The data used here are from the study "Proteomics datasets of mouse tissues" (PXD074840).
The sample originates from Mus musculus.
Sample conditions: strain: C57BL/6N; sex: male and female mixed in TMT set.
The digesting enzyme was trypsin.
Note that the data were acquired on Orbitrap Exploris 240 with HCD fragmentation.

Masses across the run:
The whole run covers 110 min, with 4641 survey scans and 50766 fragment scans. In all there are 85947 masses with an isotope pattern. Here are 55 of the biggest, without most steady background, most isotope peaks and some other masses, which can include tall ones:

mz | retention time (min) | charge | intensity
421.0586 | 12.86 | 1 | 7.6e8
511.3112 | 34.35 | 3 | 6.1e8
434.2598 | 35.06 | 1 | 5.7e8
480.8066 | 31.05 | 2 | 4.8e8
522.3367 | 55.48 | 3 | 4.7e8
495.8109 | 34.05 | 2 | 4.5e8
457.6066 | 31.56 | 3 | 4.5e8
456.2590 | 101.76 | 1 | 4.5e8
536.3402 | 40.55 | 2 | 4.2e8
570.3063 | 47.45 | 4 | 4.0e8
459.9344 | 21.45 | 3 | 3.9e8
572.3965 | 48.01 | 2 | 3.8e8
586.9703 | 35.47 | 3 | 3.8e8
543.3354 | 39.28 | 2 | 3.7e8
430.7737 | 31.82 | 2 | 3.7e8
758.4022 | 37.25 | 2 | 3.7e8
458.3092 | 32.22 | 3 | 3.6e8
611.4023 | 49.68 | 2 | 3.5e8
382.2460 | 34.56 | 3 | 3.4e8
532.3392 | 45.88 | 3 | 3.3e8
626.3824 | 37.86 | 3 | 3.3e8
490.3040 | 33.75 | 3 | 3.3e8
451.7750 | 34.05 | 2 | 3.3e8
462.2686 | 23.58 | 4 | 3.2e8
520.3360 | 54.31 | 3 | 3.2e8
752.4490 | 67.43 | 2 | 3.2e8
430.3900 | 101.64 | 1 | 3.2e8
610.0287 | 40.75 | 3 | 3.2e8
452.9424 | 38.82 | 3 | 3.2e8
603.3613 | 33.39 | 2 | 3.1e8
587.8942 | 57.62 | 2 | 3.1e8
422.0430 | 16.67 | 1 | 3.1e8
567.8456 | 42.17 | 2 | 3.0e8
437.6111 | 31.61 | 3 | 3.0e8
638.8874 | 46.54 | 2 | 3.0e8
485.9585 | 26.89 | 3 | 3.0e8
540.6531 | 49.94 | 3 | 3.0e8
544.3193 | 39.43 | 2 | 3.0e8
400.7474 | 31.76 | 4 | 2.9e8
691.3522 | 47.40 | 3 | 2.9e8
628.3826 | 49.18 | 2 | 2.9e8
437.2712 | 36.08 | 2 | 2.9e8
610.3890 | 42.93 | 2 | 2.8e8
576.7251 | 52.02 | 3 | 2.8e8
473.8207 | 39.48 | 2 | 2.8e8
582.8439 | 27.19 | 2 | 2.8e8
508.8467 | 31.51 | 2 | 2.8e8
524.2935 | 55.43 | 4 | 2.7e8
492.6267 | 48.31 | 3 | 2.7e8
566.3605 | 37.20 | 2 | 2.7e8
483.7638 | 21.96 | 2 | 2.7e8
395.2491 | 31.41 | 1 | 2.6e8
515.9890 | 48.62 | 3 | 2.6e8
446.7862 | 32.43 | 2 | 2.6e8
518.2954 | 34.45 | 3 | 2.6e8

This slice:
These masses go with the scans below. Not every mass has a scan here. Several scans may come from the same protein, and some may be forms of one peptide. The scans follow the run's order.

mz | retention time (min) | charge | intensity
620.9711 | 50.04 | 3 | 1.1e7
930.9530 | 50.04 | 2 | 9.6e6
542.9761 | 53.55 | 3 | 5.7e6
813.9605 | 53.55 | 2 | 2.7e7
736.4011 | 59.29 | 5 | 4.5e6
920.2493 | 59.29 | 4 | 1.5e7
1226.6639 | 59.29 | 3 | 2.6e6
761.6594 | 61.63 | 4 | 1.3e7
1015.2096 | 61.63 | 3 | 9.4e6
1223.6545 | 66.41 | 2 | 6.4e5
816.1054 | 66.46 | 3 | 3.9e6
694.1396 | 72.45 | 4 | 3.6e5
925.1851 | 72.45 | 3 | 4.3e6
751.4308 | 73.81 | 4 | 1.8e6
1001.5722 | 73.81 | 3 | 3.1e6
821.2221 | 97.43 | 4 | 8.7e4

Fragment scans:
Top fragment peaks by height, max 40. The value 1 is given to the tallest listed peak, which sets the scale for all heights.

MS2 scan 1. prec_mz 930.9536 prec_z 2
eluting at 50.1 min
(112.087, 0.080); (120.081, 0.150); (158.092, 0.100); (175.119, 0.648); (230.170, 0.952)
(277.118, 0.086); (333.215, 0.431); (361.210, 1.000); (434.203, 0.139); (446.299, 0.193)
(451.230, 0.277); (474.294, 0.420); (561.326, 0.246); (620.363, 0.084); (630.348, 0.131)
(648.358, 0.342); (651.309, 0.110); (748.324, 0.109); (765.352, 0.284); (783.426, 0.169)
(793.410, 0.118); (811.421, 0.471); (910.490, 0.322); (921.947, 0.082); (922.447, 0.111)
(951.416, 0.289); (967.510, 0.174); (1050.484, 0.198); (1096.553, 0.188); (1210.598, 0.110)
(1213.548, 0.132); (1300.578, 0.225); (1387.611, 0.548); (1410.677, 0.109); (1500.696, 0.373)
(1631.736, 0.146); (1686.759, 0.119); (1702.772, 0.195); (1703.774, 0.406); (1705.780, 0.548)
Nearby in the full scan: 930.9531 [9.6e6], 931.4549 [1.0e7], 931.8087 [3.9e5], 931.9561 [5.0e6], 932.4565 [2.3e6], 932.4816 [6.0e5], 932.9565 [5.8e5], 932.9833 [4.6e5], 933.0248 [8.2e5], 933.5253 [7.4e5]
Peptide: (tmt)-MISSYVGENAEFER
Estimated confidence: 99%
From: Succinyl-CoA:3-ketoacid coenzyme A transferase 1, mitochondrial (Oxct1, Q9D0K2)
Assignments: 361.21: b1, 230.17: cleaved tag, 175.12: y1, 1387.61: y12, 811.42: b5, 333.22: a1, 474.29: b2, 1500.70: y13, 648.36: b4, 910.49: b6, 951.42: y8, 765.35: y6, 451.23: y3, 561.33: b3, 1300.58: y11, 1050.48: y9, 446.30: a2, 1096.55: b8, 967.51: b7, 783.43: a5, 120.08: immonium F, 434.20: y3-NH3, 1213.55: y10, 630.35: b4-H2O, 793.41: b5-H2O, 922.45: precursor-NH3++, 1210.60: b9, 651.31: y5, 748.32: y6-NH3, 1410.68: b11, 158.09: y1-NH3, 277.12: int EF, 620.36: a4, 921.95: precursor-H2O++, 112.09: immonium R-NH3

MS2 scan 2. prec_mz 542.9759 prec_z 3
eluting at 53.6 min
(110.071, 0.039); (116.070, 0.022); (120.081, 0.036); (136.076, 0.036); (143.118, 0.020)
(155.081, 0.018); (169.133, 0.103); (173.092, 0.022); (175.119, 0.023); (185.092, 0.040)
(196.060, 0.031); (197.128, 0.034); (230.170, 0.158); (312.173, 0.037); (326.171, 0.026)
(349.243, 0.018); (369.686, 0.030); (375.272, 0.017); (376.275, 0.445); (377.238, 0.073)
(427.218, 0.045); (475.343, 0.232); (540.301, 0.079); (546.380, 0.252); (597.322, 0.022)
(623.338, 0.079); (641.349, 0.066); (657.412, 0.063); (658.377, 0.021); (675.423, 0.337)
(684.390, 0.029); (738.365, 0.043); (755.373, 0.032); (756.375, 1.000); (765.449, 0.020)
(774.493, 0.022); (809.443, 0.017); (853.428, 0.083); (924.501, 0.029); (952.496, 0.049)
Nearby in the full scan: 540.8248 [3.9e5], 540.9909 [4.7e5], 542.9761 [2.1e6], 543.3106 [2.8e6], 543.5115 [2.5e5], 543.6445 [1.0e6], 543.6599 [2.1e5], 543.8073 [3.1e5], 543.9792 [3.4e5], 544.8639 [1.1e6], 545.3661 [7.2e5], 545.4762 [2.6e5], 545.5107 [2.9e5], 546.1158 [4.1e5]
Peptide: (tmt)-FYTDPVEAVK(tmt)
Estimated confidence: 99%
From: Succinyl-CoA:3-ketoacid coenzyme A transferase 1, mitochondrial (Oxct1, Q9D0K2)
Assignments: 756.38: b4, 376.28: y1, 675.42: y4, 546.38: y3, 475.34: y2, 230.17: cleaved tag, 169.13: int PV-CO, 853.43: b5, 623.34: b3-H2O, 540.30: b2, 377.24: b1, 641.35: b3, 657.41: y4-H2O, 952.50: b6, 738.37: b4-H2O, 120.08: immonium F, 136.08: immonium Y, 197.13: int PV, 924.50: a6, 326.17: int PVE, 774.49: y5, 349.24: a1

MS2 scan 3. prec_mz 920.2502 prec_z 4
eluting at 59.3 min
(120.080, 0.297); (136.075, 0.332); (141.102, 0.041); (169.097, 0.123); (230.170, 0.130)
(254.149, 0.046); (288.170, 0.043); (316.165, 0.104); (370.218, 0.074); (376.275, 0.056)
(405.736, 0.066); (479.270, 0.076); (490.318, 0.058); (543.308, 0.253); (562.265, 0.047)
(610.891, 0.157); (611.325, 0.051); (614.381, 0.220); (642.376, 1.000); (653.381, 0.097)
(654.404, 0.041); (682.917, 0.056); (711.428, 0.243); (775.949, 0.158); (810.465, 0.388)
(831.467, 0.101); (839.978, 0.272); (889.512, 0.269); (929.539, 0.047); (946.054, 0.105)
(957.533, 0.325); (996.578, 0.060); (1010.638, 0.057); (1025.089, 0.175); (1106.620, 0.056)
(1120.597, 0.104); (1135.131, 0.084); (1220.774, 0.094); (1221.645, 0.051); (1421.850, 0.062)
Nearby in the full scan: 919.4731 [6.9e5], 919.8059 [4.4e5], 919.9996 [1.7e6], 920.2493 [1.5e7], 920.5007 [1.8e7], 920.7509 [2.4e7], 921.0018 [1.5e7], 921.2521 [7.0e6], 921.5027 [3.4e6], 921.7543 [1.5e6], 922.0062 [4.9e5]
Peptide: (tmt)-AGGAGVPAFYTSTGYGTLVQEGGSPIK(tmt)YNK(tmt)
Estimated confidence: 99%
From: Succinyl-CoA:3-ketoacid coenzyme A transferase 1, mitochondrial (Oxct1, Q9D0K2)
Assignments: 642.38: b6, 810.47: b8, 136.08: immonium Y, 957.53: b9, 120.08: immonium F, 839.98: y11++, 889.51: y12++, 543.31: b5, 711.43: y9++, 614.38: a6, 1025.09: y15++, 775.95: y10++, 610.89: y6++, 230.17: cleaved tag, 169.10: int PA, 946.05: y13++, 316.17: int PAF, 1120.60: b10, 831.47: y11-NH3++, 653.38: y3, 1220.77: y6, 1135.13: y17++, 1421.85: y9, 996.58: y14++, 490.32: y2, 1010.64: y4, 1106.62: y16++, 376.28: y1, 682.92: y8++, 1221.65: b11, 929.54: a9, 254.15: int GVP, 141.10: int PA-CO, 654.40: y7++

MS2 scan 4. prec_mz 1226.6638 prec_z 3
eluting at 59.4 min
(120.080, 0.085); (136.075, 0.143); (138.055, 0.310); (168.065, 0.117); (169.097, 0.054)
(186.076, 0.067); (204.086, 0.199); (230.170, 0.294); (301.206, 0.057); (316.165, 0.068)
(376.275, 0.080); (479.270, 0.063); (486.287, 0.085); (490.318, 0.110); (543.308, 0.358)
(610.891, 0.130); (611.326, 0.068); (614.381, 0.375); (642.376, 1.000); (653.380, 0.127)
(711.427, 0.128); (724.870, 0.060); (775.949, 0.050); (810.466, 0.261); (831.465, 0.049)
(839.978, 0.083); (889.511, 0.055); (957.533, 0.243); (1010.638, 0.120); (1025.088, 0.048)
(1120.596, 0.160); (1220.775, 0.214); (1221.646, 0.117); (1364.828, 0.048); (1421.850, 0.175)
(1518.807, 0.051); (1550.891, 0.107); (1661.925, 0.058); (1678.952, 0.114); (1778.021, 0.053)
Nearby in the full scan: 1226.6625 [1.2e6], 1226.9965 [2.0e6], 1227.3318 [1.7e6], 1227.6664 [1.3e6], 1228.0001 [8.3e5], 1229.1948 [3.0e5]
The same neutral mass as scan 3, in a different charge state and at about the same time. Recurring here: scan 3's y6, y6++, y9, y9++, y10++, y11++, y12++ and y15++.
Peptide: (tmt)-AGGAGVPAFYTSTGYGTLVQEGGSPIK(tmt)YNK(tmt)
Estimated confidence: 99%
From: Succinyl-CoA:3-ketoacid coenzyme A transferase 1, mitochondrial (Oxct1, Q9D0K2)
Assignments: 642.38: b6, 614.38: a6, 543.31: b5, 230.17: cleaved tag, 810.47: b8, 957.53: b9, 1220.78: y6, 1421.85: y9, 1120.60: b10, 136.08: immonium Y, 610.89: y6++, 711.43: y9++, 653.38: y3, 1010.64: y4, 1221.65: b11, 1678.95: y11, 490.32: y2, 1550.89: y10, 120.08: immonium F, 486.29: b4, 839.98: y11++, 376.28: y1, 316.17: int PAF, 1661.93: y11-NH3, 301.21: b1, 889.51: y12++, 169.10: int PA, 1778.02: y12, 1518.81: y24++, 775.95: y10++, 831.47: y11-NH3++, 1025.09: y15++, 1364.83: y8

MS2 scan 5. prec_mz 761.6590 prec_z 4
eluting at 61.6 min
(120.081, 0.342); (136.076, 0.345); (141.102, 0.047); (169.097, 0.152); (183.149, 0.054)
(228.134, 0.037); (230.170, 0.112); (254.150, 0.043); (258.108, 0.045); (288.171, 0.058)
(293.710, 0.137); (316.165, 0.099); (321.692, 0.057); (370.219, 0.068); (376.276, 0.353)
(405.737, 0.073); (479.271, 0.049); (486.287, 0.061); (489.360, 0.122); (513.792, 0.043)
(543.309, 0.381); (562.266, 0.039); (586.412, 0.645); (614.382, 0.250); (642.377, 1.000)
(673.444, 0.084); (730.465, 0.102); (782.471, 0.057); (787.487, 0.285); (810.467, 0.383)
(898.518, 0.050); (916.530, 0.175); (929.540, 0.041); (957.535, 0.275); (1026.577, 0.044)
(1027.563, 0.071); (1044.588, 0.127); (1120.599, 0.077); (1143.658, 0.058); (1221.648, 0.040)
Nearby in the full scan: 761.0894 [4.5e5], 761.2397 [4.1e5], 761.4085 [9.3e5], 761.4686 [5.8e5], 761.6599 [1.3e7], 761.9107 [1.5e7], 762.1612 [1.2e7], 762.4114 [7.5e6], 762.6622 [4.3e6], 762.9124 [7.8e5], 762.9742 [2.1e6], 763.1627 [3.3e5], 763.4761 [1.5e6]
Against scan 4, the neutral mass is about 634.36 Da lighter. Shared peaks include that scan's b4, b5, b6, b8, b9, b10, b11 and y1. Shifted by that mass, divided by the ion's charge: scan 4's y6 to 586.41 (y3 here), y6++ to 293.71 (y3++ here), y8 to 730.47 (y5 here), y9 to 787.49 (y6 here), y10 to 916.53 (y7 here).
Peptide: (tmt)-AGGAGVPAFYTSTGYGTLVQEGGSPIK(tmt)
Estimated confidence: 99%
From: Succinyl-CoA:3-ketoacid coenzyme A transferase 1, mitochondrial (Oxct1, Q9D0K2)
Assignments: 642.38: b6, 586.41: y3, 810.47: b8, 543.31: b5, 376.28: y1, 136.08: immonium Y, 120.08: immonium F, 787.49: y6, 957.54: b9, 614.38: a6, 916.53: y7, 169.10: int PA, 293.71: y3++, 1044.59: y8, 489.36: y2, 230.17: cleaved tag, 730.47: y5, 316.17: int PAF, 673.44: y4, 1120.60: b10, 1027.56: y8-NH3, 486.29: b4, 1143.66: y9, 782.47: a8, 898.52: y7-H2O, 141.10: int PA-CO, 258.11: int QE, 1026.58: y8-H2O, 513.79: y8-H2O++, 254.15: int GVP, 929.54: a9, 1221.65: b11, 228.13: int VQ

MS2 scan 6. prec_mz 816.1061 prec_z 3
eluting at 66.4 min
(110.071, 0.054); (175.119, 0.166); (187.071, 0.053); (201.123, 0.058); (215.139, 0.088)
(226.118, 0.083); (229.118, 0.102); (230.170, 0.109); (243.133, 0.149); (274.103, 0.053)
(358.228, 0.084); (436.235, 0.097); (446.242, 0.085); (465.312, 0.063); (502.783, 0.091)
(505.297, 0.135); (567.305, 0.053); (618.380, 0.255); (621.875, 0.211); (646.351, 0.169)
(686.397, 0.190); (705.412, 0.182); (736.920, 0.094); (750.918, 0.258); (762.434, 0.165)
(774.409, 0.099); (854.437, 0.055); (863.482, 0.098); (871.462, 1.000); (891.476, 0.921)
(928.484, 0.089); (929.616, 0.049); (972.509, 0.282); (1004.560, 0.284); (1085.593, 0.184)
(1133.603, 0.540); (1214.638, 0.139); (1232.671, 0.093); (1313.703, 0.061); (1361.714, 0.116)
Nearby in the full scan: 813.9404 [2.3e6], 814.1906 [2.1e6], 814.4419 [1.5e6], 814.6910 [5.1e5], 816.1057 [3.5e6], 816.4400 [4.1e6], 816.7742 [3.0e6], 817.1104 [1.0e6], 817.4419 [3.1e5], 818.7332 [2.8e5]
Peptide: (tmt)-QFLSGELEVELTPQGTLAER
Estimated confidence: 99%
From: Succinyl-CoA:3-ketoacid coenzyme A transferase 1, mitochondrial (Oxct1, Q9D0K2)
Assignments: 871.46: y8, 891.48: b6, 1133.60: b8, 1004.56: b7, 972.51: y9, 618.38: b3, 1085.59: y10, 705.41: b4, 646.35: y6, 175.12: y1, 762.43: b5, 243.13: int EL, 1214.64: y11, 505.30: b2, 1361.71: b10, 230.17: cleaved tag, 229.12: int EV, 774.41: y7, 863.48: a6, 436.24: y8++, 1232.67: b9, 215.14: int LT, 358.23: b1, 226.12: int PQ, 1313.70: y12, 201.12: int LS, 854.44: y8-NH3, 187.07: int GE, 274.10: int SGE

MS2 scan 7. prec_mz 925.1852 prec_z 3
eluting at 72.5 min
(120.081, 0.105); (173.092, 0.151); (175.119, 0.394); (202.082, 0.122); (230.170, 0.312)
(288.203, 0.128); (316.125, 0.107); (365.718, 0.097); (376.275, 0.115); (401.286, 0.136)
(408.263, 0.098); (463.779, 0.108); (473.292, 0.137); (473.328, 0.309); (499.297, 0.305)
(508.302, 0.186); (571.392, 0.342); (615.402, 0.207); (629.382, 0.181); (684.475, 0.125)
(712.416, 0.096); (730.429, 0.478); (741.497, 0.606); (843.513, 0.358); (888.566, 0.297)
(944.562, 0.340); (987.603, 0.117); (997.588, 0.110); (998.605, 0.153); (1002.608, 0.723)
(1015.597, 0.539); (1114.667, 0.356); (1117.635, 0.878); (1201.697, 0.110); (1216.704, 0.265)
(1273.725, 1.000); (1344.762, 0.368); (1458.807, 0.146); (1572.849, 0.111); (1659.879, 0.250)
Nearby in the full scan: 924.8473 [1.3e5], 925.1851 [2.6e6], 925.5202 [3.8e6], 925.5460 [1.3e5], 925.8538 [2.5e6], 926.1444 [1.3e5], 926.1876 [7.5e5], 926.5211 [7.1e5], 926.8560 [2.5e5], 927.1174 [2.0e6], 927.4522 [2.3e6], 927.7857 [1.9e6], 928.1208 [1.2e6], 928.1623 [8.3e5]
Peptide: TGVK(tmt)DLTAVSNNAGVDNFGLGLLLR
Estimated confidence: 99%
From: Succinyl-CoA:3-ketoacid coenzyme A transferase 1, mitochondrial (Oxct1, Q9D0K2)
Assignments: 1273.73: y12, 1117.64: y10, 1002.61: y9, 741.50: y7, 1015.60: b8, 730.43: b5, 175.12: y1, 1344.76: y13, 843.51: b6, 1114.67: b9, 571.39: y5, 944.56: b7, 230.17: cleaved tag, 499.30: b8-H2O++, 888.57: y8, 1216.70: y11, 1659.88: y16, 615.40: b4, 508.30: b8++, 629.38: int GVK(tmt)D, 173.09: int TA, 1458.81: y14, 473.29: int K(tmt)D, 401.29: y3, 288.20: y2, 684.48: y6, 202.08: int SN, 987.60: a8, 1572.85: y15, 1201.70: b10, 997.59: b8-H2O, 463.78: b7-H2O++, 316.13: int SNN, 120.08: immonium F, 365.72: b5++, 712.42: b5-H2O

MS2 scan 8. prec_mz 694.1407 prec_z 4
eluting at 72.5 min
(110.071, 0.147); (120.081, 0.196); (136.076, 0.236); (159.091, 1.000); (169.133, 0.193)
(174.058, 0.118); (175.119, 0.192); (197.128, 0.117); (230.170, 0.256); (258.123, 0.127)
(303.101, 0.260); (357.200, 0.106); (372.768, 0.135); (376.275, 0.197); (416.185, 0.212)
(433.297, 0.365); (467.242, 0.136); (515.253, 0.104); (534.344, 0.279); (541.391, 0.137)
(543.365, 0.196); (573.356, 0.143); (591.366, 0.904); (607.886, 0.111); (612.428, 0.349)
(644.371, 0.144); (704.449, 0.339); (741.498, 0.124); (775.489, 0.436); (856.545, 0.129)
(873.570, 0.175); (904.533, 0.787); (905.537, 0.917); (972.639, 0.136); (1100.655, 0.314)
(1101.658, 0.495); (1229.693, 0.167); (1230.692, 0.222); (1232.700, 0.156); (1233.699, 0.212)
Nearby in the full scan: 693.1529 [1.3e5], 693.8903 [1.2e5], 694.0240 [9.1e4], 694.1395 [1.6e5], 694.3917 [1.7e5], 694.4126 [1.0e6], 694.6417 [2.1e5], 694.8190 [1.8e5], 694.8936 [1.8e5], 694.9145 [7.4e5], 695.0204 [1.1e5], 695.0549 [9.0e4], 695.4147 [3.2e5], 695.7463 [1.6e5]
Peptide: TGVK(tmt)DLTAVSNNAGVDNFGLGLLLR
Estimated confidence: 60%
From: Succinyl-CoA:3-ketoacid coenzyme A transferase 1, mitochondrial (Oxct1, Q9D0K2), if the peptide is right
Assignments: 230.17: cleaved tag, 120.08: immonium F, 175.12: y1, 741.50: y7, 357.20: b5-NH3++

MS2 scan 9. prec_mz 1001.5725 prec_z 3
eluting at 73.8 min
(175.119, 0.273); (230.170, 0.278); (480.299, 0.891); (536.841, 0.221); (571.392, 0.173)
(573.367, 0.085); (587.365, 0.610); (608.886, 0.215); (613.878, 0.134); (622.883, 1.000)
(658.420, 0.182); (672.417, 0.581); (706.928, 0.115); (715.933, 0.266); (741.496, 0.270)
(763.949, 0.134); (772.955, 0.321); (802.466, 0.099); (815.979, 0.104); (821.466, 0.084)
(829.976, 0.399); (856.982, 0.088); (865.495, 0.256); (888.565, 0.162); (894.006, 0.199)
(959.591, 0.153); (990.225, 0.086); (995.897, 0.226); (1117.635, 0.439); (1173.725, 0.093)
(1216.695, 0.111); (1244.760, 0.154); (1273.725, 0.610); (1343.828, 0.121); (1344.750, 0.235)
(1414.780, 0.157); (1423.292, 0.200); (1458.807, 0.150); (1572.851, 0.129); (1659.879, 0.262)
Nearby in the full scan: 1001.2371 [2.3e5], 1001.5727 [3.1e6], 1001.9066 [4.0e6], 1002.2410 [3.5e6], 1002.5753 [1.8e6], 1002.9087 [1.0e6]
Against scan 7, this peptide measures about 229.16 Da heavier. Recurring here: scan 7's y8, y10, y11, y12, y13, y14, y15 and y16. Shifted by that mass, divided by the ion's charge: scan 7's b5 to 959.59, b5++ to 480.30, b7 to 1173.73, b8 to 1244.76, b8++ to 622.88.
Peptide: (tmt)-TGVK(tmt)DLTAVSNNAGVDNFGLGLLLR
Estimated confidence: 99%
From: Succinyl-CoA:3-ketoacid coenzyme A transferase 1, mitochondrial (Oxct1, Q9D0K2)
Assignments: 622.88: b8++, 480.30: b5++, 1273.73: y12, 587.37: b7++, 672.42: b9++, 1117.64: y10, 829.98: b12++, 772.96: b11++, 230.17: cleaved tag, 175.12: y1, 741.50: y7, 715.93: b10++, 1659.88: y16, 865.50: b13++, 1344.75: y13, 995.90: precursor-NH3+++, 536.84: b6++, 894.01: b14++, 571.39: y5, 888.57: y8, 1244.76: b8, 959.59: b5, 1458.81: y14, 763.95: b11-H2O++, 613.88: b8-H2O++, 1572.85: y15, 1343.83: b9, 706.93: b10-H2O++, 1216.70: y11, 1173.73: b7, 856.98: b13-NH3++, 821.47: b12-NH3++

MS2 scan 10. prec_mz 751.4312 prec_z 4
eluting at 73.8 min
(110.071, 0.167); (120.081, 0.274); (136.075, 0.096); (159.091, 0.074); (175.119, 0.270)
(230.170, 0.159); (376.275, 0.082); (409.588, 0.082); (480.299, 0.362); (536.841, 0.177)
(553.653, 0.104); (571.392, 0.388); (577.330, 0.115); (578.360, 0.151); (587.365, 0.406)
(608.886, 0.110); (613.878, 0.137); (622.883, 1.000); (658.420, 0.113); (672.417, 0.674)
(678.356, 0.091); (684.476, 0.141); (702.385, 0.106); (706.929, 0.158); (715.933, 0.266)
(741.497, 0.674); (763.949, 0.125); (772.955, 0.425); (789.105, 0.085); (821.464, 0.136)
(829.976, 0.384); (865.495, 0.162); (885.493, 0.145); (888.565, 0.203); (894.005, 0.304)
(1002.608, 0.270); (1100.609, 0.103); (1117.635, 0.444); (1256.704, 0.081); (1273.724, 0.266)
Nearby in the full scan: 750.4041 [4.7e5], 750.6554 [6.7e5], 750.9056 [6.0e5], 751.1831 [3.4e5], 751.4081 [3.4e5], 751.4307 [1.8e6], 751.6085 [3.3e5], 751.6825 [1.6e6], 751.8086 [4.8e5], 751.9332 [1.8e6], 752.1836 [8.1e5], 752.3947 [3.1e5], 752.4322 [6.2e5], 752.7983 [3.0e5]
The same neutral mass as scan 9, in a different charge state and at about the same time. Shared peaks include scan 9's b13++, b14++, y1, y5, y7, y8, y10 and y12.
Peptide: (tmt)-TGVK(tmt)DLTAVSNNAGVDNFGLGLLLR
Estimated confidence: 99%
From: Succinyl-CoA:3-ketoacid coenzyme A transferase 1, mitochondrial (Oxct1, Q9D0K2)
Assignments: 622.88: b8++, 741.50: y7, 672.42: b9++, 1117.64: y10, 772.96: b11++, 587.37: b7++, 571.39: y5, 829.98: b12++, 480.30: b5++, 894.01: b14++, 120.08: immonium F, 175.12: y1, 1002.61: y9, 715.93: b10++, 1273.72: y12, 888.57: y8, 536.84: b6++, 865.50: b13++, 230.17: cleaved tag, 706.93: b10-H2O++, 578.36: b7-H2O++, 885.49: b14-NH3++, 684.48: y6, 613.88: b8-H2O++, 821.46: b12-NH3++, 763.95: b11-H2O++, 1100.61: y10-NH3, 1256.70: y12-NH3

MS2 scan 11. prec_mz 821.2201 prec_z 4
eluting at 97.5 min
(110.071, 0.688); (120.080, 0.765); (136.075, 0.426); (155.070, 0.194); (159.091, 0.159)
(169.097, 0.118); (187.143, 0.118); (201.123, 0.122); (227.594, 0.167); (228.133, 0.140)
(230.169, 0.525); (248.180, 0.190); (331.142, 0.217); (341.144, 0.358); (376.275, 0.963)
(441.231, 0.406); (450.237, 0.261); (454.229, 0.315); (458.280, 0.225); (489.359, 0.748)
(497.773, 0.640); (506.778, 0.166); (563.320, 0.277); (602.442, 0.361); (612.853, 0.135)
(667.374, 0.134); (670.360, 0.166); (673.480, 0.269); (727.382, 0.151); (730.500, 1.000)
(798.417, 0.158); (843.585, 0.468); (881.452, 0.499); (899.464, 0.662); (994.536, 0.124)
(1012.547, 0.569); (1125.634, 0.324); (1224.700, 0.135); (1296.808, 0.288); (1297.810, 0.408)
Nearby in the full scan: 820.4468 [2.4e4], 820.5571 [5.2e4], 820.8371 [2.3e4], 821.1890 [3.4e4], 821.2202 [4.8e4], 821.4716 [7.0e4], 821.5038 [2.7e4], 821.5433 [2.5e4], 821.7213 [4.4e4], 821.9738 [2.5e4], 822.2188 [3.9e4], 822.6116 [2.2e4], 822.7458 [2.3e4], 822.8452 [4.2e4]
Peptide: (tmt)-DIPN(deam)GATLLVGGFGLC(cam)GIPENLIGALLK(tmt)
Estimated confidence: 95%
From: Succinyl-CoA:3-ketoacid coenzyme A transferase 1, mitochondrial (Oxct1, Q9D0K2)
Assignments: 730.50: y5, 376.28: y1, 120.08: immonium F, 489.36: y2, 899.46: b7, 1012.55: b8, 230.17: cleaved tag, 881.45: b7-H2O, 843.59: y6, 1297.81: y10 iso1, 602.44: y3, 341.14: int PEN, 1125.63: b9, 454.23: int IPEN, 1296.81: y10, 673.48: y4, 458.28: b2, 331.14: int GLC(cam), 670.36: b4, 798.42: b6, 727.38: b5, 228.13: int NL, 1224.70: b10, 994.54: b8-H2O

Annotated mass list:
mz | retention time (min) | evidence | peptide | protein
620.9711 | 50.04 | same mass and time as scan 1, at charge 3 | (tmt)-MISSYVGENAEFER | Oxct1
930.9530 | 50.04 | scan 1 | (tmt)-MISSYVGENAEFER | Oxct1
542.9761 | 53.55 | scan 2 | (tmt)-FYTDPVEAVK(tmt) | Oxct1
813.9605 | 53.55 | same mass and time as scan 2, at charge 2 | (tmt)-FYTDPVEAVK(tmt) | Oxct1
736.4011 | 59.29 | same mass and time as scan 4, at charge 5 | (tmt)-AGGAGVPAFYTSTGYGTLVQEGGSPIK(tmt)YNK(tmt) | Oxct1
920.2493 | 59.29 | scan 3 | (tmt)-AGGAGVPAFYTSTGYGTLVQEGGSPIK(tmt)YNK(tmt) | Oxct1
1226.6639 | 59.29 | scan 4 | (tmt)-AGGAGVPAFYTSTGYGTLVQEGGSPIK(tmt)YNK(tmt) | Oxct1
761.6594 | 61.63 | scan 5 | (tmt)-AGGAGVPAFYTSTGYGTLVQEGGSPIK(tmt) | Oxct1
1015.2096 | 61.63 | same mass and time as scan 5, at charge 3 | (tmt)-AGGAGVPAFYTSTGYGTLVQEGGSPIK(tmt) | Oxct1
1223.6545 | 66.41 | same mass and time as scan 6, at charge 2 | (tmt)-QFLSGELEVELTPQGTLAER | Oxct1
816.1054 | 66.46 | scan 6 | (tmt)-QFLSGELEVELTPQGTLAER | Oxct1
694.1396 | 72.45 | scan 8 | TGVK(tmt)DLTAVSNNAGVDNFGLGLLLR (uncertain) | Oxct1, if the peptide is right
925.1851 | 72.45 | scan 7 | TGVK(tmt)DLTAVSNNAGVDNFGLGLLLR | Oxct1
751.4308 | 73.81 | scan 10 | (tmt)-TGVK(tmt)DLTAVSNNAGVDNFGLGLLLR | Oxct1
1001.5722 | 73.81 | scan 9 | (tmt)-TGVK(tmt)DLTAVSNNAGVDNFGLGLLLR | Oxct1
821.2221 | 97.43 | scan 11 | (tmt)-DIPN(deam)GATLLVGGFGLC(cam)GIPENLIGALLK(tmt) | Oxct1

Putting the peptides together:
- Scans 1, 2, 3, 4, 5, 6, 7, 9, 10 and 11: 7 peptides of Succinyl-CoA:3-ketoacid coenzyme A transferase 1, mitochondrial (Oxct1, Q9D0K2). These scans cover residues 42-104, 111-144 and 147-176 of its 520 residues. Scan 8 may belong here too.